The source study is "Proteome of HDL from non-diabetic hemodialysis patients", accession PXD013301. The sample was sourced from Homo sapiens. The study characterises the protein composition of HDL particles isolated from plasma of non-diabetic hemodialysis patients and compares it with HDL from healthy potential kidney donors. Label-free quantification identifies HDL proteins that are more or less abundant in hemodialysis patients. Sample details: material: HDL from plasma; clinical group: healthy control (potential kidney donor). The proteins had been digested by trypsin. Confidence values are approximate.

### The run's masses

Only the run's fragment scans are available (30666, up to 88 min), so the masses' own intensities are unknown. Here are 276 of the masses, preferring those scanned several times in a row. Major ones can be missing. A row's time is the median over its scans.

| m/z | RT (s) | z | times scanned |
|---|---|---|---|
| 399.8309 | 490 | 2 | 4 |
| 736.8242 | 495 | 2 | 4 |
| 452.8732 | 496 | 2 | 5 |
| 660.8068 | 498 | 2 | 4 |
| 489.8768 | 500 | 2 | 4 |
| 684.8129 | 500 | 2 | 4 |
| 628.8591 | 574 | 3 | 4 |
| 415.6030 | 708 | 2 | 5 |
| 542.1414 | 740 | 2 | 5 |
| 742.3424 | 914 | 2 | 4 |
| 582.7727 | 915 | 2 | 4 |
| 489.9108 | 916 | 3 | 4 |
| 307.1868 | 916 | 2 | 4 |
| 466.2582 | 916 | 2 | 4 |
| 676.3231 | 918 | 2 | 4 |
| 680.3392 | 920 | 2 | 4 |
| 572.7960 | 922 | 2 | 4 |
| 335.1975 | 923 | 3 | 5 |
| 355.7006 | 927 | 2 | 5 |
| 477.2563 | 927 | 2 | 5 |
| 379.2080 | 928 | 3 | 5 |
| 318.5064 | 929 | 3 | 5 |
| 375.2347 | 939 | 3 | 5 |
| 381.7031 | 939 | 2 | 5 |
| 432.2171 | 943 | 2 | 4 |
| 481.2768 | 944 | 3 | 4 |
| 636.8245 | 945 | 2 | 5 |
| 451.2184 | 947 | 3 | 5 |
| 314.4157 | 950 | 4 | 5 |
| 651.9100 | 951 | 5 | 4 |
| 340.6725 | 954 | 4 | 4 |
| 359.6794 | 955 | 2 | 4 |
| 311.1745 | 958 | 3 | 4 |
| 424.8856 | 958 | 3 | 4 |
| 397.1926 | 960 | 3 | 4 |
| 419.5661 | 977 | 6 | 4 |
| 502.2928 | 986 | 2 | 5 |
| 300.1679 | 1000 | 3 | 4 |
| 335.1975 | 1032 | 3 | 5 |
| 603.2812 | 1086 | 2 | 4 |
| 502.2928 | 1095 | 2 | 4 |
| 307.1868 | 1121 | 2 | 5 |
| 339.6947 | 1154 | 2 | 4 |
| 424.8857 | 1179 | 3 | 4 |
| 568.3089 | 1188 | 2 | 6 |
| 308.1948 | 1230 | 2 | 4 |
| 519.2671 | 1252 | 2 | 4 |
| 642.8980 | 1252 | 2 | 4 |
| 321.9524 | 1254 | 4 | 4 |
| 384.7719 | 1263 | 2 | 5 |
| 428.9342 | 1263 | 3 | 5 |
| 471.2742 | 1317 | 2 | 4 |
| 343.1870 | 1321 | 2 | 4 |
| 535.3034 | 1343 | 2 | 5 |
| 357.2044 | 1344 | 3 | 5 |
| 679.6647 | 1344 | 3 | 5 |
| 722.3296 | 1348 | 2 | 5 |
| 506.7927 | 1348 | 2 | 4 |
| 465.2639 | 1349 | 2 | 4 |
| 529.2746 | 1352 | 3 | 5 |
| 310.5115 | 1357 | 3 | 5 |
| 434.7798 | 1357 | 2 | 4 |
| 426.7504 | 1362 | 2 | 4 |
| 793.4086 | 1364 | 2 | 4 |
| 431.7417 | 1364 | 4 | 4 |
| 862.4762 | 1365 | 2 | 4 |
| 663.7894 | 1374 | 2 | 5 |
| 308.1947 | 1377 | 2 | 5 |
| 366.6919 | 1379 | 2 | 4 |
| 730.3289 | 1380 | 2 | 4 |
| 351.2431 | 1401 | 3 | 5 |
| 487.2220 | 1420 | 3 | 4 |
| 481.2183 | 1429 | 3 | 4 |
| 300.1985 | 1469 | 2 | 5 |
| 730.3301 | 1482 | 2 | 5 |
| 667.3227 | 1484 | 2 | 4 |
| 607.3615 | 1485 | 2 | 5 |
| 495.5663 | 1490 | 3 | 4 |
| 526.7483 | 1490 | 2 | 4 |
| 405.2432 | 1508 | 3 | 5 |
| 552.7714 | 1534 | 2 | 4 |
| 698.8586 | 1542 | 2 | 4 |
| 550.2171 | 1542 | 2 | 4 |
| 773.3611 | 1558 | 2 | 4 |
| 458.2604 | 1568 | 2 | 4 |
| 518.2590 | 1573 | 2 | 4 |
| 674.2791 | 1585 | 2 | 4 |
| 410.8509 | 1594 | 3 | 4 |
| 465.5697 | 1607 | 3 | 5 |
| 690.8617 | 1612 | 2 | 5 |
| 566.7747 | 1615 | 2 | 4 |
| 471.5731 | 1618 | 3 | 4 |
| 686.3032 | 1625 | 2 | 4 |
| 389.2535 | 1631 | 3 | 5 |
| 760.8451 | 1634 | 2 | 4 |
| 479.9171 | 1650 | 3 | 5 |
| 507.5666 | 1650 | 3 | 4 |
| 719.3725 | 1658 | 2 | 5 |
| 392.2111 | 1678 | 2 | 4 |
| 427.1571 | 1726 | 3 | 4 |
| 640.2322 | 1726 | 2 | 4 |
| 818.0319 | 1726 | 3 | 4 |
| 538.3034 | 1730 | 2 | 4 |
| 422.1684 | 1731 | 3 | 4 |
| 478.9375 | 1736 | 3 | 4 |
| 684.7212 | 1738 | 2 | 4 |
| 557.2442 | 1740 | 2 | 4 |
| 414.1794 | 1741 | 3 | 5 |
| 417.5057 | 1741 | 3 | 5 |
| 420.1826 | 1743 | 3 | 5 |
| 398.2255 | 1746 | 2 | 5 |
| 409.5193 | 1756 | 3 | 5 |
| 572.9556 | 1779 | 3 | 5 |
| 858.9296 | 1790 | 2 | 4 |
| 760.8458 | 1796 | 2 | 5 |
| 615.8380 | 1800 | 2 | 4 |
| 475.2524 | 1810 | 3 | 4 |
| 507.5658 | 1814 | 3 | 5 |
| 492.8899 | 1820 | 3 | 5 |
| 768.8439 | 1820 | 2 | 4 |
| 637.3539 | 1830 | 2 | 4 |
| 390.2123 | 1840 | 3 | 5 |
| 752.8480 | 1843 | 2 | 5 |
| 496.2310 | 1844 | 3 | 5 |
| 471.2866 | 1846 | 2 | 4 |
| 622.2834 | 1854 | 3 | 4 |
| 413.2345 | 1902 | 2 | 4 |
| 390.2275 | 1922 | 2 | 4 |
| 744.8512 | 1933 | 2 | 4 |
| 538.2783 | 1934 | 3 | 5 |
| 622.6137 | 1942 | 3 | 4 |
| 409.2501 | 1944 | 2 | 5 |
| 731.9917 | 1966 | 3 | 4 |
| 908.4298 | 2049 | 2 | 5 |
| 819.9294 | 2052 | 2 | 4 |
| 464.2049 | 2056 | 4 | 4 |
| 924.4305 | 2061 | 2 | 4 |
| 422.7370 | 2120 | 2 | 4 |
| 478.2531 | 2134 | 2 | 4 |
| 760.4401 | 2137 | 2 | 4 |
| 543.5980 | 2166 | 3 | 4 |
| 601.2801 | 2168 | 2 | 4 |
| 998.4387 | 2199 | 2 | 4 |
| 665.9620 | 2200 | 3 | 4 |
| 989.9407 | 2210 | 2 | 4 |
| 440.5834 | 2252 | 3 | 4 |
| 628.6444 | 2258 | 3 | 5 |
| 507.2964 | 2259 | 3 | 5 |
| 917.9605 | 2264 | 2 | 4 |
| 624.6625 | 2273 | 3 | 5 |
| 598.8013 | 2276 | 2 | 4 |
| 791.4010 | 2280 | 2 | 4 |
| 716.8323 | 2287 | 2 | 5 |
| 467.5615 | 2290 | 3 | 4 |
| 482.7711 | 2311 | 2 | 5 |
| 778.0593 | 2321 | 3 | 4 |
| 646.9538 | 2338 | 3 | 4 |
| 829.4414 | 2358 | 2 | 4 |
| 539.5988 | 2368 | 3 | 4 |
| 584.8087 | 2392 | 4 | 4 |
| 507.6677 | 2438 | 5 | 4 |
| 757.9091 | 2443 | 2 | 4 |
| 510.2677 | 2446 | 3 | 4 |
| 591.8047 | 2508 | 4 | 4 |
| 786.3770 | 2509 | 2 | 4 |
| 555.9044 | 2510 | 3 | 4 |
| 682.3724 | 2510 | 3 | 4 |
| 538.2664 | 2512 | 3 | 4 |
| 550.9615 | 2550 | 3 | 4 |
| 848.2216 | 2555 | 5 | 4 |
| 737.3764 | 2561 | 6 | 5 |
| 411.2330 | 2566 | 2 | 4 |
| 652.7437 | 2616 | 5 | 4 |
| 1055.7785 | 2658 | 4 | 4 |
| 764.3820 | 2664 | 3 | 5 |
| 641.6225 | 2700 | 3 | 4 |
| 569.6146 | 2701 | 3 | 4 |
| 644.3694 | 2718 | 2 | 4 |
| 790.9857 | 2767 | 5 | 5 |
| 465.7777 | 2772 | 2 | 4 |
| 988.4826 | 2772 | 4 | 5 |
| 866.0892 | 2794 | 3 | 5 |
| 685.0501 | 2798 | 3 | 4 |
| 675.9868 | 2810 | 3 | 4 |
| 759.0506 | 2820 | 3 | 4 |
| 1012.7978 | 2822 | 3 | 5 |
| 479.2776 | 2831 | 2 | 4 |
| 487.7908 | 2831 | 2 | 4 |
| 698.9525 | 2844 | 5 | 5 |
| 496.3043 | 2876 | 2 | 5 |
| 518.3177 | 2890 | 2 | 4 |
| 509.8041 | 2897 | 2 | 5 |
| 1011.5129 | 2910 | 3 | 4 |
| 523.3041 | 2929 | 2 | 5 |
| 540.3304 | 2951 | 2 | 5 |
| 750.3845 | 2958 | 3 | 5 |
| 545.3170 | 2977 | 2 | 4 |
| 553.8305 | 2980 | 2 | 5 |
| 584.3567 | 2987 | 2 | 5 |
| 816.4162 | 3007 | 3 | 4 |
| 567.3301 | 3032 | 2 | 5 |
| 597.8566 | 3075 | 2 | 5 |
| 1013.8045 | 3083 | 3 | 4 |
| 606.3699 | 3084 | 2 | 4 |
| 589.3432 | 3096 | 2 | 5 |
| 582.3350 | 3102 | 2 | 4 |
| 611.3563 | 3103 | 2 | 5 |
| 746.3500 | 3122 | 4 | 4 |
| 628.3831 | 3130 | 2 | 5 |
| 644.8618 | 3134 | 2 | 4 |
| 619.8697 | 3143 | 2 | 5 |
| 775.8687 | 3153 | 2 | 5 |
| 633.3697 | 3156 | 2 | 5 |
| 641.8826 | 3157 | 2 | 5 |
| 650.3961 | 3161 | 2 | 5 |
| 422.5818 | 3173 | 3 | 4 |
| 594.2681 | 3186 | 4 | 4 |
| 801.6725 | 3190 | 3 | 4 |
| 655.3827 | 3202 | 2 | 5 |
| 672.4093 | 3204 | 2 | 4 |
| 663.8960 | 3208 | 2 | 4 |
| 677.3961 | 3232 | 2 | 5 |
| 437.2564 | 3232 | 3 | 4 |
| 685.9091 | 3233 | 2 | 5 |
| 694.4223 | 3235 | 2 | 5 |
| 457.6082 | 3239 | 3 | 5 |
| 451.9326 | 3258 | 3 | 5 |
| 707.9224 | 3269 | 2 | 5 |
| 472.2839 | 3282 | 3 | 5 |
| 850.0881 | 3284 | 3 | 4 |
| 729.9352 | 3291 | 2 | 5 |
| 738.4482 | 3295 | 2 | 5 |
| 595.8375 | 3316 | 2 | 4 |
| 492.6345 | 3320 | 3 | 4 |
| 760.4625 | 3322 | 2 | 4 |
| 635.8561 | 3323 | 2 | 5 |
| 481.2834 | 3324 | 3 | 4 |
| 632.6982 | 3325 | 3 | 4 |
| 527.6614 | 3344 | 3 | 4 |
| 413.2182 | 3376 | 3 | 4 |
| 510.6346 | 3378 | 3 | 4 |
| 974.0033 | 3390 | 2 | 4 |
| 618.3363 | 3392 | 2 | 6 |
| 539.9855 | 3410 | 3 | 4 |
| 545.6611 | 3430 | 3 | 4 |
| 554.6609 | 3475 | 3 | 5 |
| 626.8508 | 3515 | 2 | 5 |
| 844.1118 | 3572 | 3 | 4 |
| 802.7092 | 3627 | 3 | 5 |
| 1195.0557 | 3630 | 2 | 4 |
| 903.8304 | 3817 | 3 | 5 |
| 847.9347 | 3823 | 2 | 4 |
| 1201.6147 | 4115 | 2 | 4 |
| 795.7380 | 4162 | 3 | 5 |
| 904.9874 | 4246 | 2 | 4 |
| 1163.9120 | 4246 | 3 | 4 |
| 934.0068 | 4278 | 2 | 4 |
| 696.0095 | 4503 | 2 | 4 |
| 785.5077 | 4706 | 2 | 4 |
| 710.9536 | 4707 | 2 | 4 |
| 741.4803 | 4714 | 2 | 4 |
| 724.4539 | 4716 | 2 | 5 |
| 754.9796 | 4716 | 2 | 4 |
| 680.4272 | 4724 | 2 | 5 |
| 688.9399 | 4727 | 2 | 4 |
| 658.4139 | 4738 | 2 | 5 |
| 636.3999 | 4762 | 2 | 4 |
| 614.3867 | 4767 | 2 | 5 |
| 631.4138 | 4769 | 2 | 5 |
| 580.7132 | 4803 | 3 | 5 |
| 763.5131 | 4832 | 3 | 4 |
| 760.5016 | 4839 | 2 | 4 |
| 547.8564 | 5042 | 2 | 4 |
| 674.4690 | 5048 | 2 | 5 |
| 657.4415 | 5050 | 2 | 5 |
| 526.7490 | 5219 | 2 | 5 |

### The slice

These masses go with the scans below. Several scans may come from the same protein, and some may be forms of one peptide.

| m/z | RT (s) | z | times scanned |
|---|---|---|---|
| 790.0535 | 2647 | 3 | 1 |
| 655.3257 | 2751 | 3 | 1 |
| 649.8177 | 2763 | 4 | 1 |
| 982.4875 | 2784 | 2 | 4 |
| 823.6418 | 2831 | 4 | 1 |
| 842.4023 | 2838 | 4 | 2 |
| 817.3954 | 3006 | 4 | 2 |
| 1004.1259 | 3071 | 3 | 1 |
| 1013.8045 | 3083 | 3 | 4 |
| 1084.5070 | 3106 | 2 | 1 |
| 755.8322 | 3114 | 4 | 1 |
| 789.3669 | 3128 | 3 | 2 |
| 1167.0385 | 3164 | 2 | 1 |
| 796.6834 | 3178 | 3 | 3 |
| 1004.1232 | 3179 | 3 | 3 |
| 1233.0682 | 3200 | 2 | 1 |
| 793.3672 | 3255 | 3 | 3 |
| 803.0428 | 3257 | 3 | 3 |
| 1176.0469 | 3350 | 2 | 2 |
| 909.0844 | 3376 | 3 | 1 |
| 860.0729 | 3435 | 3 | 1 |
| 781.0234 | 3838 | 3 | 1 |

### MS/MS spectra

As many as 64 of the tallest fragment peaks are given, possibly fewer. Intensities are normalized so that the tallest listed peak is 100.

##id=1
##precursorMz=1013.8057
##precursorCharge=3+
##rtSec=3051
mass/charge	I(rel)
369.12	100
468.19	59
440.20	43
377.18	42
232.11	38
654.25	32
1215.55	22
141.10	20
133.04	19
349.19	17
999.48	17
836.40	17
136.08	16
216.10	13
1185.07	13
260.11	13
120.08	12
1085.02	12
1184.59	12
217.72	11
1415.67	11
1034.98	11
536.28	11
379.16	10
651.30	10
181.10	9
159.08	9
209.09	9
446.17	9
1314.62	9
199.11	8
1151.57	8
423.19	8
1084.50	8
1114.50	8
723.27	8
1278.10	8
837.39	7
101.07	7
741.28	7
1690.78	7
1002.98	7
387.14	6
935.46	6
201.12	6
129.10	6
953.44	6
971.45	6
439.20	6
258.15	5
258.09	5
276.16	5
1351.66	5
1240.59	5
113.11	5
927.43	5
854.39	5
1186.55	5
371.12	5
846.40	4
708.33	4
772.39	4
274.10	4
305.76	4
Hits:
  EPC(cam)VE(cam)SLVSQYFQTVTDYGKDLM(ox)EK (0.75)
  something else (0.25)
Protein: Apolipoprotein A-II (APOA2, P02652), if the peptide is right
Peak annotations: 101.07 = imm(Q); 120.08 = imm(F); 129.10 = y1-H2O; 133.04 = imm(C(cam)); 136.08 = imm(Y); 199.11 = a2; 201.12 = int(SL); 209.09 = b2-H2O; 216.10 = int(SQ); 232.11 = int(C(cam)V-CO); 258.09 = int(PC(cam)); 258.15 = y2-H2O; 260.11 = int(C(cam)V); 276.16 = y2; 349.19 = int(YGK); 369.12 = b3-H2O; 377.18 = int(FQT); 379.16 = int(SQY); 387.14 = b3; 423.19 = y3; 439.20 = int(QYF); 446.17 = int(C(cam)VE(cam)); 468.19 = b4-H2O; 536.28 = y4; 651.30 = y5; 654.25 = b5-H2O; 708.33 = y12(2+); 741.28 = b6-H2O; 836.40 = y7; 837.39 = y14-NH3(2+); 854.39 = b7-H2O; 927.43 = y15(2+); 953.44 = b8-H2O; 971.45 = b8; 999.48 = y8; 1002.98 = y17-CH4SO(2+); 1034.98 = y17(2+); 1084.50 = y18(2+); 1114.50 = y9; 1184.59 = y20(2+); 1186.55 = b10; 1215.55 = y10; 1314.62 = y11; 1351.66 = y12-CH4SO; 1415.67 = y12; 1690.78 = y14

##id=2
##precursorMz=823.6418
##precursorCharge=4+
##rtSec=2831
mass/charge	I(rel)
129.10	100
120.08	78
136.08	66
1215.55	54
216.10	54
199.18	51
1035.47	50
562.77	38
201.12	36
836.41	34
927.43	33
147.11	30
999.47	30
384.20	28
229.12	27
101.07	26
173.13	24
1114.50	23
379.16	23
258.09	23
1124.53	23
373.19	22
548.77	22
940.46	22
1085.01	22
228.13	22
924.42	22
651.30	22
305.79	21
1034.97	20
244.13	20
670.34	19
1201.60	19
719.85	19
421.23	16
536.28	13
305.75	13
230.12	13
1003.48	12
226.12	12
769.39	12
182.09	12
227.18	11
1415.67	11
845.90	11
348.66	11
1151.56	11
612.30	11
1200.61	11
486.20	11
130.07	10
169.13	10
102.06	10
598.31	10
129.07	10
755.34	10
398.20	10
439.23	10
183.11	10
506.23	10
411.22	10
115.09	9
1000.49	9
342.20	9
Hits:
  QAKE(-h2o)PC(cam)VESLVSQYFQTVTDYGKDLM(ox)EK (0.65)
  QAKEPC(cam)VE(-h2o)SLVSQYFQTVTDYGKDLM(ox)EK (0.15)
  QAKEPC(cam)VES(-h2o)LVSQYFQTVTDYGKDLM(ox)EK (0.05)
  something else (0.15)
Protein: Apolipoprotein A-II (APOA2, P02652)
Peak annotations (top candidate): 101.07 = a1; 102.06 = imm(E); 120.08 = imm(F); 129.10 = y1-H2O; 130.07 = y2-NH3(2+); 136.08 = imm(Y); 147.11 = y1; 173.13 = int(SL-CO); 182.09 = b2-H2O; 183.11 = int(SL-H2O); 201.12 = int(SL); 216.10 = int(SQ); 229.12 = int(VE); 244.13 = int(KD); 258.09 = int(PC(cam)); 348.66 = b6(2+); 379.16 = int(SQY); 398.20 = b7(2+); 439.23 = b4; 486.20 = int(PC(cam)VE); 506.23 = b9(2+); 536.28 = b5; 562.77 = b10(2+); 612.30 = b11(2+); 651.30 = y5; 719.85 = b13(2+); 836.41 = y7; 845.90 = y14(2+); 924.42 = b8; 927.43 = y15(2+); 999.47 = y8; 1034.97 = y17(2+); 1114.50 = y9; 1124.53 = b10; 1151.56 = y10-CH4SO; 1215.55 = y10; 1415.67 = y12

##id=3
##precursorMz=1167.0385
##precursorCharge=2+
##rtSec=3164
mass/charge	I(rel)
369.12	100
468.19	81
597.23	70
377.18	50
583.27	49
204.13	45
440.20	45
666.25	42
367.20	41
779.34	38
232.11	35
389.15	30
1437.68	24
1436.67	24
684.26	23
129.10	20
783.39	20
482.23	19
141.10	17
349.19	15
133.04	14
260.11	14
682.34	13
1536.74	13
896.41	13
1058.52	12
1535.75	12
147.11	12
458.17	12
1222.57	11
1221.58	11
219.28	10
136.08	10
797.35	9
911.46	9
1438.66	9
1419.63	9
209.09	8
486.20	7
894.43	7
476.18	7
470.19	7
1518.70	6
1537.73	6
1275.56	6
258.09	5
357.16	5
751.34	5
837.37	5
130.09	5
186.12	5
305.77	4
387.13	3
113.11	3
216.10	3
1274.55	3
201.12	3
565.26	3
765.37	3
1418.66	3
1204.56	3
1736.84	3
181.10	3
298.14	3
Hits: unassigned

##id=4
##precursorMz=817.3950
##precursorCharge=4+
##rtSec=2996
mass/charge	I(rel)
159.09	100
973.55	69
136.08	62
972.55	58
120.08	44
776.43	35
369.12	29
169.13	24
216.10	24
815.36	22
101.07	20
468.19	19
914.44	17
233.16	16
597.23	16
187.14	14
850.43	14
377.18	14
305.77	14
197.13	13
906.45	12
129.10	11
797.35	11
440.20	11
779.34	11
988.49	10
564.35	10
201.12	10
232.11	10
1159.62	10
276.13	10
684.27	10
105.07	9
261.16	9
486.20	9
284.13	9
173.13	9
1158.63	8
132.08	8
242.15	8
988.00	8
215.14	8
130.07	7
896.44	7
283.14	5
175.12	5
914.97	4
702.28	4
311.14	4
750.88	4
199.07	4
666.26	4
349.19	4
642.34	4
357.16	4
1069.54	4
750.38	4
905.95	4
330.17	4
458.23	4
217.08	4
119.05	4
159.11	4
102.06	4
Hits:
  EPC(cam)VESLVSQYFQTVTDYGKDLM(ox)EK(cam)VK (0.10)
  EPC(cam)VESLVSQYFQTVTDYGK(cam)DLM(ox)EKVK (0.10)
  EPC(cam)VESLVSQYFQTVTDYGKDLM(ox)E(cam)KVK (0.10)
  EPC(cam)VESLVSQYFQTVTDYGKD(cam)LM(ox)EKVK (0.05)
  something else (0.65)
Protein: Apolipoprotein A-II (APOA2, P02652), if the peptide is right
Peak annotations (top candidate): 101.07 = imm(Q); 102.06 = a1; 120.08 = imm(F); 129.10 = y1-H2O; 136.08 = imm(Y); 330.17 = int(ESL); 349.19 = int(YGK); 357.16 = int(PC(cam)V); 369.12 = b3-H2O; 377.18 = int(FQT); 468.19 = b4-H2O; 486.20 = b4; 597.23 = b5-H2O; 642.34 = y10(2+); 684.27 = b6-H2O; 702.28 = b6; 750.38 = y12(2+); 750.88 = y12(2+)+i; 797.35 = b7-H2O; 815.36 = b7; 850.43 = y14(2+); 905.95 = y15-NH3(2+); 914.44 = b8; 988.00 = y16(2+); 1069.54 = y17(2+)

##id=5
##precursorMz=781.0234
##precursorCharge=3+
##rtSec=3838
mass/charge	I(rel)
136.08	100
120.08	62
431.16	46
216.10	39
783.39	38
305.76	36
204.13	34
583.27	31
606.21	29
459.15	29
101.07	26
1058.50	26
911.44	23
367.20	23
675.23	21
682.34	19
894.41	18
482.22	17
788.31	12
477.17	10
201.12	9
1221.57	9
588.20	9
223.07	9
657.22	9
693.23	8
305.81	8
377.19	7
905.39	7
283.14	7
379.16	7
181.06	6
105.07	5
Hits:
  EPC(triox)VESLVSQYFQTVTDYGK (0.85)
  something else (0.15)
Protein: Apolipoprotein A-II (APOA2, P02652)
Peak annotations: 101.07 = imm(Q); 120.08 = imm(F); 136.08 = imm(Y); 201.12 = int(SL); 204.13 = y2; 216.10 = int(SQ); 367.20 = y3; 459.15 = b4-H2O; 477.17 = b4; 482.22 = y4; 583.27 = y5; 588.20 = b5-H2O; 606.21 = b5; 675.23 = b6-H2O; 682.34 = y6; 693.23 = b6; 783.39 = y7; 788.31 = b7-H2O; 894.41 = y8-NH3; 905.39 = b8; 911.44 = y8; 1058.50 = y9; 1221.57 = y10

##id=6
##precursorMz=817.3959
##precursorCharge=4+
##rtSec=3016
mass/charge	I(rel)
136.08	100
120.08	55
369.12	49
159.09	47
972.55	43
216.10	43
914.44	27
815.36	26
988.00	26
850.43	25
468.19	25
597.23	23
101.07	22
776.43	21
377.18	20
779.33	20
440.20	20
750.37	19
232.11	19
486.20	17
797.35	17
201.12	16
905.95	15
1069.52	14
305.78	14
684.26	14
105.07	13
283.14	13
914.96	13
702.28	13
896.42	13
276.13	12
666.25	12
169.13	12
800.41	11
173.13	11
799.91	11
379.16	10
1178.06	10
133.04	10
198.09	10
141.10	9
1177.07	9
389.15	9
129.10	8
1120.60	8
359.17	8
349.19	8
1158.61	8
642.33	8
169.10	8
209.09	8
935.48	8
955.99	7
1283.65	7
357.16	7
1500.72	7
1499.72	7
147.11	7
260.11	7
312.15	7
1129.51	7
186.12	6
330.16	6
Hits:
  EPC(cam)VESLVSQYFQTVTDYGKDLM(ox)EK(cam)VK (0.30)
  EPC(cam)VESLVSQYFQTVTDYGKDLM(ox)E(cam)KVK (0.20)
  EPC(cam)VESLVSQYFQTVTDYGKD(cam)LM(ox)EKVK (0.15)
  something else (0.35)
Protein: Apolipoprotein A-II (APOA2, P02652), if the peptide is right
Peak annotations (top candidate): 101.07 = imm(Q); 120.08 = imm(F); 129.10 = y1-H2O; 133.04 = imm(C(cam)); 136.08 = imm(Y); 147.11 = y1; 173.13 = int(SL-CO); 186.12 = int(GK); 198.09 = int(SQ-H2O); 201.12 = int(SL); 209.09 = b2-H2O; 216.10 = int(SQ); 232.11 = int(C(cam)V-CO); 260.11 = int(C(cam)V); 276.13 = int(FQ); 312.15 = int(ESL-H2O); 330.16 = int(ESL); 349.19 = int(YGK); 357.16 = int(PC(cam)V); 359.17 = int(FQT-H2O); 369.12 = b3-H2O; 377.18 = int(FQT); 379.16 = int(SQY); 389.15 = int(C(cam)VE); 468.19 = b4-H2O; 486.20 = b4; 597.23 = b5-H2O; 642.33 = y10(2+); 684.26 = b6-H2O; 702.28 = b6; 750.37 = y12(2+); 797.35 = b7-H2O; 799.91 = y13(2+); 800.41 = y13(2+)+i; 815.36 = b7; 850.43 = y14(2+); 896.42 = b8-H2O; 905.95 = y15-NH3(2+); 914.44 = b8; 935.48 = y7; 988.00 = y16(2+); 1069.52 = y17(2+); 1120.60 = y9; 1129.51 = b10; 1177.07 = y19(2+); 1283.65 = y10; 1499.72 = y12; 1500.72 = y12+i

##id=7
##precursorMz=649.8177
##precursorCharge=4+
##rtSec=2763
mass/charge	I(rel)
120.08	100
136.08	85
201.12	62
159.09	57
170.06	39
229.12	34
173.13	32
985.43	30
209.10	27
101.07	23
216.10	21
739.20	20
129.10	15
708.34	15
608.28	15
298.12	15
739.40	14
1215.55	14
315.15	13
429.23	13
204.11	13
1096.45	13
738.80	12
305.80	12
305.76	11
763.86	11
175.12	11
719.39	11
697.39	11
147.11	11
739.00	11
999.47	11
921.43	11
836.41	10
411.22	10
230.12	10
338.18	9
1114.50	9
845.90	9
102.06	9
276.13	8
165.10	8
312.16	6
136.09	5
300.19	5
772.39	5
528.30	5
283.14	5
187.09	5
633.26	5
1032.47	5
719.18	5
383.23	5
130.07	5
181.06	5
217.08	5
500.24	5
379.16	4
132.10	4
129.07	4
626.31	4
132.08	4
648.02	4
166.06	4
Hits:
  VESLVSQYFQTVTDYGKDLM(ox)EK (0.90)
Protein: Apolipoprotein A-II (APOA2, P02652)
Peak annotations: 101.07 = imm(Q); 102.06 = imm(E); 120.08 = imm(F); 129.10 = y1-H2O; 136.08 = imm(Y); 147.11 = y1; 201.12 = a2; 216.10 = int(SQ); 217.08 = int(ES); 229.12 = b2; 276.13 = int(FQ); 300.19 = int(SLV); 379.16 = int(SQY); 411.22 = b4-H2O; 429.23 = b4; 500.24 = y8(2+); 528.30 = b5; 608.28 = y10(2+); 708.34 = y12(2+); 763.86 = y13-NH3(2+); 836.41 = y7; 845.90 = y14(2+); 999.47 = y8; 1114.50 = y9; 1215.55 = y10

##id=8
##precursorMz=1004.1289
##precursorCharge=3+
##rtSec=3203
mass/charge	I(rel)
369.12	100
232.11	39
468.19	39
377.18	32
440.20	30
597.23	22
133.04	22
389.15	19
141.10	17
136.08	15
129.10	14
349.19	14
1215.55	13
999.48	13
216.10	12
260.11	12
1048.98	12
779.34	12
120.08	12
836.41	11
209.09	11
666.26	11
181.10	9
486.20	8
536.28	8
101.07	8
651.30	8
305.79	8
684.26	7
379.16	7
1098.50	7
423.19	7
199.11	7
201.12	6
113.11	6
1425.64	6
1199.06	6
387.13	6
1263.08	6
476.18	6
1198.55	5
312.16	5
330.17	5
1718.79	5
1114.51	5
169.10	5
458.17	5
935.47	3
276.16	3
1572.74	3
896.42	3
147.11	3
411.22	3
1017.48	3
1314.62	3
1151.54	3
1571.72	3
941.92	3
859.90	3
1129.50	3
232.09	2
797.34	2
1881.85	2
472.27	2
Against scan 7, the neutral mass is about 414.12 Da heavier. Shared peaks include scan 7's y1, y7, y8, y9 and y10.
Hits:
  EPC(cam)VESLVSQYFQT(fo)VTDYGKDLM(ox)EK (0.90)
Protein: Apolipoprotein A-II (APOA2, P02652)
Peak annotations: 101.07 = imm(Q); 120.08 = imm(F); 129.10 = y1-H2O; 133.04 = imm(C(cam)); 136.08 = imm(Y); 147.11 = y1; 199.11 = a2; 201.12 = int(SL); 209.09 = b2-H2O; 216.10 = int(SQ); 232.11 = int(C(cam)V-CO); 260.11 = int(C(cam)V); 276.16 = y2; 312.16 = int(ESL-H2O); 330.17 = int(ESL); 349.19 = int(YGK); 369.12 = b3-H2O; 379.16 = int(SQY); 387.13 = b3; 389.15 = int(C(cam)VE); 423.19 = y3; 468.19 = b4-H2O; 472.27 = y4-CH4SO; 476.18 = int(C(cam)VES); 486.20 = b4; 536.28 = y4; 597.23 = b5-H2O; 651.30 = y5; 684.26 = b6-H2O; 797.34 = b7-H2O; 836.41 = y7; 859.90 = y14(2+); 896.42 = b8-H2O; 935.47 = y8-CH4SO; 999.48 = y8; 1048.98 = y17(2+); 1098.50 = y18(2+); 1114.51 = y9; 1129.50 = b10; 1198.55 = y20(2+); 1215.55 = y10; 1263.08 = y21(2+); 1314.62 = y11; 1425.64 = y12-H2O; 1571.72 = y13; 1718.79 = y14; 1881.85 = y15

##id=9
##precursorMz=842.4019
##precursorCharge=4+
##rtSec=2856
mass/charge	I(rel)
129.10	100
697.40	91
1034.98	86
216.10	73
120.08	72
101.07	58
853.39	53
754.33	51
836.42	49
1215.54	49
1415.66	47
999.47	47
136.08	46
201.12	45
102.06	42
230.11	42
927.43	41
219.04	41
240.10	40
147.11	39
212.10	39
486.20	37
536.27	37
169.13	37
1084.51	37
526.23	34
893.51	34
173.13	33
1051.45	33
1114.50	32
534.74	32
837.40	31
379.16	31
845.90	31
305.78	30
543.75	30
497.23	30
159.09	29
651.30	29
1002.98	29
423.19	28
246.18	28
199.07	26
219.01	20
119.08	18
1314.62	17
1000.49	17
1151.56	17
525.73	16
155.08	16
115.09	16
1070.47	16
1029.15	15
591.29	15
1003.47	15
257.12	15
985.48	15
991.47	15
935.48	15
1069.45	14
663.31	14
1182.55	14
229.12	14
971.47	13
Hits:
  QAK(cam)EPC(cam)VESLVSQYFQTVTDYGKDLM(ox)EK (0.10)
  (cam)-QAKEPC(cam)VESLVSQYFQTVTDYGKDLM(ox)EK (0.10)
  QAKE(cam)PC(cam)VESLVSQYFQTVTDYGKDLM(ox)EK (0.05)
  something else (0.75)
Protein: Apolipoprotein A-II (APOA2, P02652), if the peptide is right
Peak annotations (top candidate): 101.07 = a1; 102.06 = imm(E); 120.08 = imm(F); 129.10 = y1-H2O; 136.08 = imm(Y); 147.11 = y1; 173.13 = int(SL-CO); 201.12 = int(SL); 212.10 = y3(2+); 216.10 = int(SQ); 229.12 = int(VE); 230.11 = int(QT); 379.16 = int(SQY); 423.19 = y3; 486.20 = int(EPC(cam)V); 497.23 = b4-NH3; 526.23 = int(SQYF); 534.74 = b9-H2O(2+); 536.27 = y4; 543.75 = b9(2+); 591.29 = b10-H2O(2+); 651.30 = y5; 754.33 = b6-NH3; 836.42 = y7; 845.90 = y14(2+); 853.39 = b7-NH3; 927.43 = y15(2+); 935.48 = y8-CH4SO; 991.47 = y16(2+); 1002.98 = y17-CH4SO(2+); 1034.98 = y17(2+); 1069.45 = b9-NH3; 1084.51 = y18(2+); 1114.50 = y9; 1151.56 = y10-CH4SO; 1182.55 = b10-NH3; 1215.54 = y10; 1314.62 = y11; 1415.66 = y12

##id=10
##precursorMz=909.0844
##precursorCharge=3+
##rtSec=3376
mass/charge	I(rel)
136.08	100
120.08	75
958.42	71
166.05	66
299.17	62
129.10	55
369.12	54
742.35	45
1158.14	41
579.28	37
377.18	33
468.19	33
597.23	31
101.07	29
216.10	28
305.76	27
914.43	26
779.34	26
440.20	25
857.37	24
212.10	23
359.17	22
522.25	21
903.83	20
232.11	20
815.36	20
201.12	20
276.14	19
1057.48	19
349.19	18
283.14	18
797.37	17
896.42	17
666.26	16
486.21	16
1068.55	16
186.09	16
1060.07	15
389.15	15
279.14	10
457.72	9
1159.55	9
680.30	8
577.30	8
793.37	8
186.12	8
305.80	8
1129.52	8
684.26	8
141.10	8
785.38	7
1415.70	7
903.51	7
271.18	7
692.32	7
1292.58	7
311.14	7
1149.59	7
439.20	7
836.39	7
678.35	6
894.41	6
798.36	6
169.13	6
Hits:
  EPC(cam)VESLVSQYFQTVTDYGKDLM(ox) (0.99)
Protein: Apolipoprotein A-II (APOA2, P02652)
Peak annotations: 101.07 = imm(Q); 120.08 = imm(F); 136.08 = imm(Y); 166.05 = y1; 186.12 = int(GK); 201.12 = int(SL); 216.10 = int(SQ); 276.14 = int(FQ); 279.14 = y2; 283.14 = int(YF-CO); 311.14 = int(YF); 349.19 = int(YGK); 359.17 = int(FQT-H2O); 369.12 = b3-H2O; 377.18 = int(FQT); 389.15 = int(C(cam)VE); 439.20 = int(QYF); 468.19 = b4-H2O; 486.21 = b4; 522.25 = y4; 579.28 = y5; 597.23 = b5-H2O; 678.35 = y6-CH4SO; 684.26 = b6-H2O; 742.35 = y6; 793.37 = y7-CH4SO; 815.36 = b7; 857.37 = y7; 894.41 = y8-CH4SO; 896.42 = b8-H2O; 914.43 = b8; 958.42 = y8; 1057.48 = y9; 1129.52 = b10; 1292.58 = b11

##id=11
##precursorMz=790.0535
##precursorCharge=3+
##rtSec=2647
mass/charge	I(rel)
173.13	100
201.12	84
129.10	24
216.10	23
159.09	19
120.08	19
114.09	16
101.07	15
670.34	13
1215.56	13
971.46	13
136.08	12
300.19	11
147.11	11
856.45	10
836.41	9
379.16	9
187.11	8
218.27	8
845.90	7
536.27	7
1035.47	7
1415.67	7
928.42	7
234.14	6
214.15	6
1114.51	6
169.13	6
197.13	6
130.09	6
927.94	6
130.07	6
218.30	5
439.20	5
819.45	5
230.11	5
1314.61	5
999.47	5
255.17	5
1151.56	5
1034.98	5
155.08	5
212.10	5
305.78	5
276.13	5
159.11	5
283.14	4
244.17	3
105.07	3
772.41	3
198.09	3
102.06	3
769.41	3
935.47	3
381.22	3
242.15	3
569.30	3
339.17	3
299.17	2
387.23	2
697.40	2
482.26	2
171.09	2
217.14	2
Against scan 7, this peptide measures about 228.10 Da lighter. The peaks in common include scan 7's y1, y7, y8, y9, y10 and y14(2+). Shifted by that mass: that scan's b5 to 300.19 (b3 here).
Hits:
  SLVSQYFQTVTDYGKDLM(ox)EK (0.99)
Protein: Apolipoprotein A-II (APOA2, P02652)
Peak annotations: 101.07 = imm(Q); 102.06 = imm(E); 120.08 = imm(F); 129.10 = y1-H2O; 130.07 = y2-NH3(2+); 130.09 = y1-NH3; 136.08 = imm(Y); 147.11 = y1; 159.11 = int(VS-CO); 173.13 = a2; 187.11 = int(VS); 198.09 = int(SQ-H2O); 201.12 = b2; 212.10 = y3(2+); 216.10 = int(SQ); 230.11 = int(QT); 300.19 = b3; 379.16 = int(SQY); 387.23 = b4; 439.20 = int(QYF); 536.27 = y4; 836.41 = y7; 845.90 = y14(2+); 935.47 = b8-H2O; 999.47 = y8; 1034.98 = y17(2+); 1035.47 = y17(2+)+i; 1114.51 = y9; 1151.56 = y10-CH4SO; 1215.56 = y10; 1314.61 = y11; 1415.67 = y12

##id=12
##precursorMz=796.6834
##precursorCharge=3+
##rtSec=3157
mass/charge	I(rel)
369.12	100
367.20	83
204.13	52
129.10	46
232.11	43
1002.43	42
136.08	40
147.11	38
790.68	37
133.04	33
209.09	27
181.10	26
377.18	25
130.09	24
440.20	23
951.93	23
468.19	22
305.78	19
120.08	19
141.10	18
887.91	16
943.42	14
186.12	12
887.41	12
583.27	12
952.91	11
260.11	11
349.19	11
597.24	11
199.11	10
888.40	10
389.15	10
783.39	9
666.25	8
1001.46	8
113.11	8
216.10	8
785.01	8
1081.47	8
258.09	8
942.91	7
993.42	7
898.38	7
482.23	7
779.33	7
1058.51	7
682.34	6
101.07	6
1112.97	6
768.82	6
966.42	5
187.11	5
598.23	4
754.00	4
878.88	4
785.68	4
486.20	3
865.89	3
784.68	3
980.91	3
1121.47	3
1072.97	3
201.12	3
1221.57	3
Against scan 5, this peptide measures about 46.98 Da heavier. The peaks in common include scan 5's y2, y3, y4, y5, y6, y7, y9 and y10.
Hits:
  EPC(cam)VESLVSQYFQTVTDYGK with a calcium ion in place of two protons (+37.947 Da); the site is not settled (0.90)
Protein: Apolipoprotein A-II (APOA2, P02652)
Peak annotations: 101.07 = imm(Q); 120.08 = imm(F); 129.10 = y1-H2O; 130.09 = y1-NH3; 133.04 = imm(C(cam)); 136.08 = imm(Y); 147.11 = y1; 186.12 = y2-H2O; 187.11 = y2-NH3; 199.11 = a2; 201.12 = int(SL); 204.13 = y2; 209.09 = b2-H2O; 216.10 = int(SQ); 232.11 = int(C(cam)V-CO); 258.09 = int(PC(cam)); 260.11 = int(C(cam)V); 349.19 = y3-H2O; 367.20 = y3; 369.12 = b3-H2O; 377.18 = int(FQT); 468.19 = b4-H2O; 482.23 = y4; 486.20 = b4; 583.27 = y5; 682.34 = y6; 783.39 = y7; 790.68 = precursor-H2O(3+); 942.91 = y16-H2O(2+); 943.42 = y16-NH3(2+); 951.93 = y16(2+); 1001.46 = y17(2+); 1058.51 = y9; 1072.97 = y18-NH3(2+); 1081.47 = y18(2+); 1221.57 = y10

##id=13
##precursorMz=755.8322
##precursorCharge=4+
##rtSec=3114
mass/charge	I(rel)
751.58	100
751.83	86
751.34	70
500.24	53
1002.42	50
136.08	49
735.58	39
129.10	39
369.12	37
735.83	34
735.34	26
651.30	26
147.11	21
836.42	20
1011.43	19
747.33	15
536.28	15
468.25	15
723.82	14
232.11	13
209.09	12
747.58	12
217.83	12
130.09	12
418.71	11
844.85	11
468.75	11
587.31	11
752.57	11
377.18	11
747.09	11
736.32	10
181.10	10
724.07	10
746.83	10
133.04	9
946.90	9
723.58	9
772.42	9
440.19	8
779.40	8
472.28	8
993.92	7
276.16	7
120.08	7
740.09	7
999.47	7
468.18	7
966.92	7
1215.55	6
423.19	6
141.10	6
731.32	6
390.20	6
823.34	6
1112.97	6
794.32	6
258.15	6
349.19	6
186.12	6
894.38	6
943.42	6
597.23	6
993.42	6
Hits:
  EPC(cam)VESLVSQYFQTVTDYGKDLM(ox)EK plus a calcium ion in place of two protons (+37.947 Da), site not determined (0.40)
  something else (0.60)
Protein: Apolipoprotein A-II (APOA2, P02652), if the peptide is right
Peak annotations: 120.08 = imm(F); 129.10 = y1-H2O; 130.09 = y1-NH3; 133.04 = imm(C(cam)); 136.08 = imm(Y); 147.11 = y1; 186.12 = int(GK); 209.09 = b2-H2O; 258.15 = y2-H2O; 276.16 = y2; 349.19 = int(YGK); 369.12 = b3-H2O; 377.18 = int(FQT); 390.20 = y6(2+); 418.71 = y7(2+); 423.19 = y3; 472.28 = y4-CH4SO; 500.24 = y8(2+); 536.28 = y4; 587.31 = y5-CH4SO; 597.23 = b5-H2O; 651.30 = y5; 723.58 = y24(4+); 723.82 = y24(4+)+i; 724.07 = y24(4+)+2i; 751.34 = precursor-H2O(4+); 751.58 = precursor-NH3(4+); 751.83 = precursor-NH3(4+)+i; 772.42 = y7-CH4SO; 779.40 = y6; 836.42 = y7; 999.47 = y8

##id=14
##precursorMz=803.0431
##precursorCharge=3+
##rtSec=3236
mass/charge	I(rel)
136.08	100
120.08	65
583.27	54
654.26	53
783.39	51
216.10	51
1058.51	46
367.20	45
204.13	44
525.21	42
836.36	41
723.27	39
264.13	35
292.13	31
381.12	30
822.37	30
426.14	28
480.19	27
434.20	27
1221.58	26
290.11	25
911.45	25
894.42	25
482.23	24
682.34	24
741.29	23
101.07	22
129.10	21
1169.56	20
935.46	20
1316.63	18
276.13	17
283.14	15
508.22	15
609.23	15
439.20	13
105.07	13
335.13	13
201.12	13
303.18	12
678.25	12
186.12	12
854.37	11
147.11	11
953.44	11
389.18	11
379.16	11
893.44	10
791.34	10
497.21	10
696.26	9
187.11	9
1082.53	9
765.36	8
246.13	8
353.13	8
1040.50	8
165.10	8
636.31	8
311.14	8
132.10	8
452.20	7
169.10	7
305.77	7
Compared with scan 12, the neutral mass is about 19.08 Da heavier. Recurring here: that scan's y2, y3, y4, y5, y6, y7, y9 and y10.
Hits:
  E(cam)PC(cam)VESLVSQYFQTVTDYGK (0.55)
  (cam)-EPC(cam)VESLVSQYFQTVTDYGK (0.20)
  something else (0.25)
Protein: Apolipoprotein A-II (APOA2, P02652), if the peptide is right
Peak annotations (top candidate): 101.07 = imm(Q); 120.08 = imm(F); 129.10 = y1-H2O; 136.08 = imm(Y); 147.11 = y1; 186.12 = y2-H2O; 187.11 = y2-NH3; 201.12 = int(SL); 204.13 = y2; 216.10 = int(SQ); 264.13 = int(QY-CO); 276.13 = int(FQ); 283.14 = int(YF-CO); 292.13 = int(QY); 311.14 = int(YF); 367.20 = y3; 379.16 = int(SQY); 426.14 = b3-H2O; 439.20 = int(QYF); 482.23 = y4; 525.21 = b4-H2O; 583.27 = y5; 654.26 = b5-H2O; 682.34 = y6; 741.29 = b6-H2O; 783.39 = y7; 854.37 = b7-H2O; 893.44 = y8-H2O; 894.42 = y8-NH3; 911.45 = y8; 953.44 = b8-H2O; 1040.50 = y9-H2O; 1058.51 = y9; 1221.58 = y10

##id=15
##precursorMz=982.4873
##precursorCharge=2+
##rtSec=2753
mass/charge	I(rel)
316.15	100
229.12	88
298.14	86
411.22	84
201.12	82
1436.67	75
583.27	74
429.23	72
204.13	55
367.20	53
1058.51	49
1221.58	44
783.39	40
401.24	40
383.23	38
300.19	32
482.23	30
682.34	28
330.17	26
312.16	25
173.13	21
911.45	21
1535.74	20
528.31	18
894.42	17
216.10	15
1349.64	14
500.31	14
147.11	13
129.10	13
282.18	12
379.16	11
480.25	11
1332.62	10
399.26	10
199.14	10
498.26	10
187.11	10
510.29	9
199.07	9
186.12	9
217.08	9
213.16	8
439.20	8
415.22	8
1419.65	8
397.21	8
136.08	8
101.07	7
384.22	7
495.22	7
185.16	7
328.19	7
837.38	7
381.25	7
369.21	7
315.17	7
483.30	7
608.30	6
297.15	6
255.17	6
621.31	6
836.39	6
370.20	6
Against scan 5, this peptide measures about 377.09 Da lighter. Shared peaks include scan 5's y3, y4, y5, y6, y7, y8, y9 and y10. Shifted by that mass: that scan's b5 to 229.12 (b2 here), b6 to 316.15 (b3 here), b8 to 528.31 (b5 here).
Hits:
  VESLVSQYFQTVTDYGK (0.99)
Protein: Apolipoprotein A-II (APOA2, P02652)
Peak annotations: 101.07 = imm(Q); 129.10 = y1-H2O; 136.08 = imm(Y); 147.11 = y1; 185.16 = int(LV-CO); 186.12 = y2-H2O; 187.11 = y2-NH3; 199.07 = int(ES-H2O); 201.12 = a2; 204.13 = y2; 213.16 = int(LV); 216.10 = int(SQ); 217.08 = int(ES); 229.12 = b2; 282.18 = int(SLV-H2O); 297.15 = int(VSQ-H2O); 298.14 = b3-H2O; 300.19 = int(SLV); 312.16 = int(ESL-H2O); 315.17 = int(VSQ); 316.15 = b3; 330.17 = int(ESL); 367.20 = y3; 379.16 = int(SQY); 401.24 = a4; 411.22 = b4-H2O; 429.23 = b4; 439.20 = int(QYF); 482.23 = y4; 500.31 = a5; 510.29 = b5-H2O; 528.31 = b5; 583.27 = y5; 682.34 = y6; 783.39 = y7; 894.42 = y8-NH3; 911.45 = y8; 1058.51 = y9; 1221.58 = y10; 1332.62 = y11-NH3; 1349.64 = y11; 1419.65 = y12-NH3; 1436.67 = y12; 1535.74 = y13

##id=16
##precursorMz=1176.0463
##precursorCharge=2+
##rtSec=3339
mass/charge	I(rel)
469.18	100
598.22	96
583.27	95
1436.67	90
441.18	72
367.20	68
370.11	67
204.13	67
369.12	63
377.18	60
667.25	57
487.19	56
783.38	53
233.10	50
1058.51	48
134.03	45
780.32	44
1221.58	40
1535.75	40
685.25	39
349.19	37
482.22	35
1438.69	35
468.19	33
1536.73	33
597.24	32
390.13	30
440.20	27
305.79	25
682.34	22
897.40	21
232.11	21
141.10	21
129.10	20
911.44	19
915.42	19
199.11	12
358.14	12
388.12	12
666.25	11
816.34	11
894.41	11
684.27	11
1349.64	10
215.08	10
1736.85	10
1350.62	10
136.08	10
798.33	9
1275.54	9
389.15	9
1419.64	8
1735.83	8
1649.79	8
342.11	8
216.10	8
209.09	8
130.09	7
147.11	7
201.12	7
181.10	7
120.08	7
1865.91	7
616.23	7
Hits: no reliable match

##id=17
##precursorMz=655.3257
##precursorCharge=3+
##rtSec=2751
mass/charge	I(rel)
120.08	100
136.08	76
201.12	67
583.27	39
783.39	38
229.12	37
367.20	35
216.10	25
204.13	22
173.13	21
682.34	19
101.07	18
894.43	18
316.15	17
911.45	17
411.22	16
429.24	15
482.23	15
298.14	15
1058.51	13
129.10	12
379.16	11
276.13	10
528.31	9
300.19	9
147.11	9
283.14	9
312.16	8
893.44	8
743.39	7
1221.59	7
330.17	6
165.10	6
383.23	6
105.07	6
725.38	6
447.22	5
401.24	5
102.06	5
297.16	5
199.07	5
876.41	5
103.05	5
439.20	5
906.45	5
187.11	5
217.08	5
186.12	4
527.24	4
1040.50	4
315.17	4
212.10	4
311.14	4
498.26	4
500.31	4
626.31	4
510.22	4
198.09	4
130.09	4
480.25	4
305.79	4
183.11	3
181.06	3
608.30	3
The same neutral mass as scan 15, at another charge and at about the same time. The peaks in common include scan 15's y2, y3, y4, y5, y6, y7, y8 and y9.
Hits:
  VESLVSQYFQTVTDYGK (0.99)
Protein: Apolipoprotein A-II (APOA2, P02652)
Peak annotations: 101.07 = imm(Q); 102.06 = imm(E); 120.08 = imm(F); 129.10 = y1-H2O; 130.09 = y1-NH3; 136.08 = imm(Y); 147.11 = y1; 186.12 = y2-H2O; 187.11 = y2-NH3; 198.09 = int(SQ-H2O); 199.07 = int(ES-H2O); 201.12 = a2; 204.13 = y2; 216.10 = int(SQ); 217.08 = int(ES); 229.12 = b2; 276.13 = int(FQ); 283.14 = int(YF-CO); 297.16 = int(VSQ-H2O); 298.14 = b3-H2O; 300.19 = int(SLV); 311.14 = int(YF); 312.16 = int(ESL-H2O); 315.17 = int(VSQ); 316.15 = b3; 330.17 = int(ESL); 367.20 = y3; 379.16 = int(SQY); 401.24 = a4; 411.22 = b4-H2O; 429.24 = b4; 439.20 = int(QYF); 447.22 = y8-H2O(2+); 482.23 = y4; 500.31 = a5; 528.31 = b5; 583.27 = y5; 682.34 = y6; 725.38 = b7-H2O; 743.39 = b7; 783.39 = y7; 893.44 = y8-H2O; 894.43 = y8-NH3; 906.45 = b8; 911.45 = y8; 1040.50 = y9-H2O; 1058.51 = y9

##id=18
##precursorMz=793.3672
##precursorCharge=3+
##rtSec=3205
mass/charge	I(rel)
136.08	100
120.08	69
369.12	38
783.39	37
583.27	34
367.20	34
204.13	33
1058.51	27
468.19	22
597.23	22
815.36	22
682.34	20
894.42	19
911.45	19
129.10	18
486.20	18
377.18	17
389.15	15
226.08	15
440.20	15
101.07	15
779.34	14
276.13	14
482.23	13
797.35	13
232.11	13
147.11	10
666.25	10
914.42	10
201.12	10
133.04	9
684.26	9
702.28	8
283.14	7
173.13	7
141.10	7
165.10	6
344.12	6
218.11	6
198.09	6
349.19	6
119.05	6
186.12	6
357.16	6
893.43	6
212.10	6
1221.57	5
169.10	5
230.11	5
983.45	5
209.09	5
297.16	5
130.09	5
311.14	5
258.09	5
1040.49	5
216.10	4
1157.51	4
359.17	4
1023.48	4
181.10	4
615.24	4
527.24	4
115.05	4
Relative to scan 12, this peptide measures about 9.95 Da lighter. The peaks in common include scan 12's y2, y3, y4, y5, y6, y7, y9 and y10.
Hits:
  EPC(cam)VESLVS(fo)QYFQTVTDYGK (0.80)
  something else (0.20)
Protein: Apolipoprotein A-II (APOA2, P02652), if the peptide is right
Peak annotations: 101.07 = imm(Q); 120.08 = imm(F); 129.10 = y1-H2O; 130.09 = y1-NH3; 133.04 = imm(C(cam)); 136.08 = imm(Y); 147.11 = y1; 173.13 = int(SL-CO); 186.12 = y2-H2O; 201.12 = int(SL); 204.13 = y2; 209.09 = b2-H2O; 212.10 = int(QT-H2O); 230.11 = int(QT); 258.09 = int(PC(cam)); 276.13 = int(FQ); 283.14 = int(YF-CO); 311.14 = int(YF); 349.19 = y3-H2O; 357.16 = int(PC(cam)V); 359.17 = int(FQT-H2O); 367.20 = y3; 369.12 = b3-H2O; 377.18 = int(FQT); 389.15 = int(C(cam)VE); 468.19 = b4-H2O; 482.23 = y4; 486.20 = b4; 583.27 = y5; 597.23 = b5-H2O; 615.24 = b5; 682.34 = y6; 684.26 = b6-H2O; 702.28 = b6; 783.39 = y7; 797.35 = b7-H2O; 815.36 = b7; 893.43 = y8-H2O; 894.42 = y8-NH3; 911.45 = y8; 914.42 = b8; 1040.49 = y9-H2O; 1058.51 = y9; 1157.51 = b10; 1221.57 = y10

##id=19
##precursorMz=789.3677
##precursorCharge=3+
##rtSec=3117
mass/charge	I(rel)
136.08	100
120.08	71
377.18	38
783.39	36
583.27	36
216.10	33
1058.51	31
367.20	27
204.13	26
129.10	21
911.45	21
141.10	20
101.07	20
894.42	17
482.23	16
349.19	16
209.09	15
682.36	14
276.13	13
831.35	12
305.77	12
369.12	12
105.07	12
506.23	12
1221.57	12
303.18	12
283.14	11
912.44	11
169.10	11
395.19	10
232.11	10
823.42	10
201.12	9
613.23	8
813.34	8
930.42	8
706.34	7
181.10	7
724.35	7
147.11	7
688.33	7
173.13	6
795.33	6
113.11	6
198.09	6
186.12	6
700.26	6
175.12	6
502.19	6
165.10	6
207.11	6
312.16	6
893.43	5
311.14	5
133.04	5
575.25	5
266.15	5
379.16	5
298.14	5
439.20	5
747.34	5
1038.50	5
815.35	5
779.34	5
Hits: unknown

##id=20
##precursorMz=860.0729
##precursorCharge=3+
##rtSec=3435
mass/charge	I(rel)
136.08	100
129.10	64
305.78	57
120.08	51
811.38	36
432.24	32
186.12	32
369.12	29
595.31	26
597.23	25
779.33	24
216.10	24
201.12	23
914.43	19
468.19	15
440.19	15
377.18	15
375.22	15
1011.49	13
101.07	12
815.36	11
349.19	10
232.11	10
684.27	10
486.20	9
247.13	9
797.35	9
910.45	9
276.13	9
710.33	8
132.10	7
Relative to scan 10, the neutral mass is about 147.03 Da lighter. Recurring here: that scan's b4, b7 and b8. Shifted by that mass: scan 10's y2 to 132.10 (y1 here), y4 to 375.22 (y3 here), y5 to 432.24 (y4 here), y6 to 595.31 (y5 here), y7 to 710.33 (y6 here).
Hits:
  EPC(cam)VESLVSQYFQTVTDYGKDL (0.99)
Protein: Apolipoprotein A-II (APOA2, P02652)
Peak annotations: 101.07 = imm(Q); 120.08 = imm(F); 132.10 = y1; 136.08 = imm(Y); 186.12 = int(GK); 201.12 = int(SL); 216.10 = int(SQ); 247.13 = y2; 276.13 = int(FQ); 349.19 = int(YGK); 369.12 = b3-H2O; 375.22 = y3; 377.18 = int(FQT); 432.24 = y4; 468.19 = b4-H2O; 486.20 = b4; 595.31 = y5; 597.23 = b5-H2O; 684.27 = b6-H2O; 710.33 = y6; 797.35 = b7-H2O; 811.38 = y7; 815.36 = b7; 910.45 = y8; 914.43 = b8; 1011.49 = y9

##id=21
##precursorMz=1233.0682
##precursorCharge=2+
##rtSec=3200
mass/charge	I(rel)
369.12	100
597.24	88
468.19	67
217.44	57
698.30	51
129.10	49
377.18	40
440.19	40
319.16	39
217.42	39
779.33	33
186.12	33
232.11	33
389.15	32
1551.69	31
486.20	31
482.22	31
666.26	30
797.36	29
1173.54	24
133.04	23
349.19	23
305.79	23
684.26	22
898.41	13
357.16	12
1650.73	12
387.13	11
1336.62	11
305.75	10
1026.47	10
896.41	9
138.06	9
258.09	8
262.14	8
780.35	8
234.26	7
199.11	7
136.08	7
Against scan 20, the neutral mass is about 113.08 Da lighter. Shared peaks include scan 20's b4. Shifted by that mass: scan 20's y4 to 319.16 (y3 here), y5 to 482.22 (y4 here), y7 to 698.30 (y6 here), y9 to 898.41 (y8 here).
Hits:
  EPC(cam)VESLVSQYFQTVTDYGKD (0.99)
Protein: Apolipoprotein A-II (APOA2, P02652)
Peak annotations: 133.04 = imm(C(cam)); 136.08 = imm(Y); 186.12 = int(GK); 199.11 = a2; 258.09 = int(PC(cam)); 262.14 = y2; 319.16 = y3; 349.19 = int(YGK); 357.16 = int(PC(cam)V); 369.12 = b3-H2O; 377.18 = int(FQT); 387.13 = b3; 389.15 = int(C(cam)VE); 468.19 = b4-H2O; 482.22 = y4; 486.20 = b4; 597.24 = b5-H2O; 684.26 = b6-H2O; 698.30 = y6; 780.35 = y7-NH3; 797.36 = y7; 896.41 = b8-H2O; 898.41 = y8; 1026.47 = y9; 1173.54 = y10; 1336.62 = y11; 1551.69 = y13; 1650.73 = b14-H2O

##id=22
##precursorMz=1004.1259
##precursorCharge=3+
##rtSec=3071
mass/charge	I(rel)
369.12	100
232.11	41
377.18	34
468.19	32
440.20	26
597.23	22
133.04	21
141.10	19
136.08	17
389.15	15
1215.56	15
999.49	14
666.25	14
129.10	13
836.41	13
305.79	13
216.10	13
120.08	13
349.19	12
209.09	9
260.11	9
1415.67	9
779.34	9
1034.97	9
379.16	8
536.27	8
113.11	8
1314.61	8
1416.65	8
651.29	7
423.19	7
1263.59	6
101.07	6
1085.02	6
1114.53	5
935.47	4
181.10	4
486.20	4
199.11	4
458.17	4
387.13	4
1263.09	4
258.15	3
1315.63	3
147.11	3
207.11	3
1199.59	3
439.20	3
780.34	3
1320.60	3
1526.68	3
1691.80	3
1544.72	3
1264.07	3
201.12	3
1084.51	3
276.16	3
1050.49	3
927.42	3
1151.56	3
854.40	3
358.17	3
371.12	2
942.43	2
Same precursor as scan 8, but 2 min earlier. A modification may sit on another residue here, which would move the fragments between the two sites. Recurring here: that scan's y4, y5, y7, y8, y9, y10, y11 and y21(2+).
Hits:
  EPC(cam)VES(fo)LVSQYFQTVTDYGKDLM(ox)EK (0.85)
  something else (0.15)
Protein: Apolipoprotein A-II (APOA2, P02652)
Peak annotations: 101.07 = imm(Q); 120.08 = imm(F); 129.10 = y1-H2O; 133.04 = imm(C(cam)); 136.08 = imm(Y); 147.11 = y1; 199.11 = a2; 201.12 = int(TV); 209.09 = b2-H2O; 216.10 = int(SQ); 232.11 = int(C(cam)V-CO); 258.15 = y2-H2O; 260.11 = int(C(cam)V); 276.16 = y2; 349.19 = int(YGK); 369.12 = b3-H2O; 377.18 = int(FQT); 379.16 = int(SQY); 387.13 = b3; 389.15 = int(C(cam)VE); 423.19 = y3; 439.20 = int(QYF); 468.19 = b4-H2O; 486.20 = b4; 536.27 = y4; 597.23 = b5-H2O; 651.29 = y5; 836.41 = y7; 927.42 = y15(2+); 942.43 = b8; 999.49 = y8; 1034.97 = y17(2+); 1084.51 = y18(2+); 1114.53 = y9; 1151.56 = y10-CH4SO; 1215.56 = y10; 1263.09 = y21(2+); 1263.59 = y21(2+)+i; 1314.61 = y11; 1320.60 = b11; 1415.67 = y12; 1526.68 = y13-NH3

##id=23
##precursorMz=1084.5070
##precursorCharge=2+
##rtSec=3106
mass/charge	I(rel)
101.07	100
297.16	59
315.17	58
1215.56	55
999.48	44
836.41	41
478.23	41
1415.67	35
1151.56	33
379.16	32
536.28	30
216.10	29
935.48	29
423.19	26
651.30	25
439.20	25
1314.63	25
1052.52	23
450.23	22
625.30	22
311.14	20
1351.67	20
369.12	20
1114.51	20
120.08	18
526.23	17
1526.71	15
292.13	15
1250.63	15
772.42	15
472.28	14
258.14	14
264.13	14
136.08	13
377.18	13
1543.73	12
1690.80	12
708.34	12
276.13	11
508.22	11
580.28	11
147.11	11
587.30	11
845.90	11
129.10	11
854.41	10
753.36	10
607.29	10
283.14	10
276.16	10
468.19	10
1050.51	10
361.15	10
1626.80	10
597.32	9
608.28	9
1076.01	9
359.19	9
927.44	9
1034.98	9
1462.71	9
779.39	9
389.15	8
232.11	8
Against scan 11, this peptide measures about 200.14 Da lighter. Recurring here: that scan's y7, y8, y9, y10, y11, y12, y14(2+) and y17(2+).
Hits:
  VSQYFQTVTDYGKDLM(ox)EK (0.90)
Protein: Apolipoprotein A-II (APOA2, P02652)
Peak annotations: 101.07 = imm(Q); 120.08 = imm(F); 129.10 = y1-H2O; 136.08 = imm(Y); 147.11 = y1; 216.10 = int(SQ); 258.14 = y2-H2O; 264.13 = int(QY-CO); 276.13 = int(FQ); 276.16 = y2; 283.14 = int(YF-CO); 292.13 = int(QY); 297.16 = b3-H2O; 311.14 = int(YF); 315.17 = b3; 361.15 = int(SQY-H2O); 377.18 = int(FQT); 379.16 = int(SQY); 423.19 = y3; 439.20 = int(QYF); 450.23 = a4; 472.28 = y4-CH4SO; 478.23 = b4; 526.23 = int(SQYF); 536.28 = y4; 587.30 = y5-CH4SO; 607.29 = b5-H2O; 608.28 = y10(2+); 625.30 = b5; 651.30 = y5; 708.34 = y12(2+); 753.36 = b6; 772.42 = y7-CH4SO; 779.39 = y6; 836.41 = y7; 845.90 = y14(2+); 854.41 = b7; 927.44 = y15(2+); 935.48 = y8-CH4SO; 999.48 = y8; 1034.98 = y17(2+); 1050.51 = y9-CH4SO; 1052.52 = precursor-CH4SO(2+); 1076.01 = precursor-NH3(2+); 1114.51 = y9; 1151.56 = y10-CH4SO; 1215.56 = y10; 1250.63 = y11-CH4SO; 1314.63 = y11; 1351.67 = y12-CH4SO; 1415.67 = y12; 1526.71 = y13-NH3; 1543.73 = y13; 1626.80 = y14-CH4SO; 1690.80 = y14

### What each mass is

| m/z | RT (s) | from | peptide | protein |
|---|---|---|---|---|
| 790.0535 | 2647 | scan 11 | SLVSQYFQTVTDYGKDLM(ox)EK | APOA2 |
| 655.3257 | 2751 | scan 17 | VESLVSQYFQTVTDYGK | APOA2 |
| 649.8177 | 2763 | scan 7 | VESLVSQYFQTVTDYGKDLM(ox)EK | APOA2 |
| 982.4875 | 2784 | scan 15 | VESLVSQYFQTVTDYGK | APOA2 |
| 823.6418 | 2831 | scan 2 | QAKE(-h2o)PC(cam)VESLVSQYFQTVTDYGKDLM(ox)EK (site uncertain) | APOA2 |
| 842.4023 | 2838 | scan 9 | QAK(cam)EPC(cam)VESLVSQYFQTVTDYGKDLM(ox)EK (only a guess) | APOA2, if the peptide is right |
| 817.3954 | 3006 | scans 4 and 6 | EPC(cam)VESLVSQYFQTVTDYGKDLM(ox)EK(cam)VK (only a guess) | APOA2, if the peptide is right |
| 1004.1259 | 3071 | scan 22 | EPC(cam)VES(fo)LVSQYFQTVTDYGKDLM(ox)EK | APOA2 |
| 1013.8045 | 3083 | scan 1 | EPC(cam)VE(cam)SLVSQYFQTVTDYGKDLM(ox)EK (uncertain) | APOA2, if the peptide is right |
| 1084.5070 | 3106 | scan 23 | VSQYFQTVTDYGKDLM(ox)EK | APOA2 |
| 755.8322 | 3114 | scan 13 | EPC(cam)VESLVSQYFQTVTDYGKDLM(ox)EK plus a calcium ion in place of two protons (+37.947 Da), site not determined (only a guess) | APOA2, if the peptide is right |
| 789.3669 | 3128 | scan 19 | no label | - |
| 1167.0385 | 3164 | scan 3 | no label | - |
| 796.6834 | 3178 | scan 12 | EPC(cam)VESLVSQYFQTVTDYGK and a calcium ion in place of two protons (+37.947 Da), position not fixed by the fragments | APOA2 |
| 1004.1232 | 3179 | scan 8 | EPC(cam)VESLVSQYFQT(fo)VTDYGKDLM(ox)EK | APOA2 |
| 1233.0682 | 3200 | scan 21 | EPC(cam)VESLVSQYFQTVTDYGKD | APOA2 |
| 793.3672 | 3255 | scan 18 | EPC(cam)VESLVS(fo)QYFQTVTDYGK (uncertain) | APOA2, if the peptide is right |
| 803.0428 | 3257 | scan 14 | E(cam)PC(cam)VESLVSQYFQTVTDYGK (uncertain) | APOA2, if the peptide is right |
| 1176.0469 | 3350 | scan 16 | no label | - |
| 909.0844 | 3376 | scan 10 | EPC(cam)VESLVSQYFQTVTDYGKDLM(ox) | APOA2 |
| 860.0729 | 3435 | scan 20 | EPC(cam)VESLVSQYFQTVTDYGKDL | APOA2 |
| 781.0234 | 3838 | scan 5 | EPC(triox)VESLVSQYFQTVTDYGK | APOA2 |

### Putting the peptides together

- Scans 2, 5, 7, 8, 10, 11, 12, 15, 17, 20, 21, 22 and 23: 10 peptides of Apolipoprotein A-II (APOA2, P02652). These scans cover residues 24-51 of its 100 residues. Scans 1, 4, 6, 9, 13, 14 and 18 may belong here too.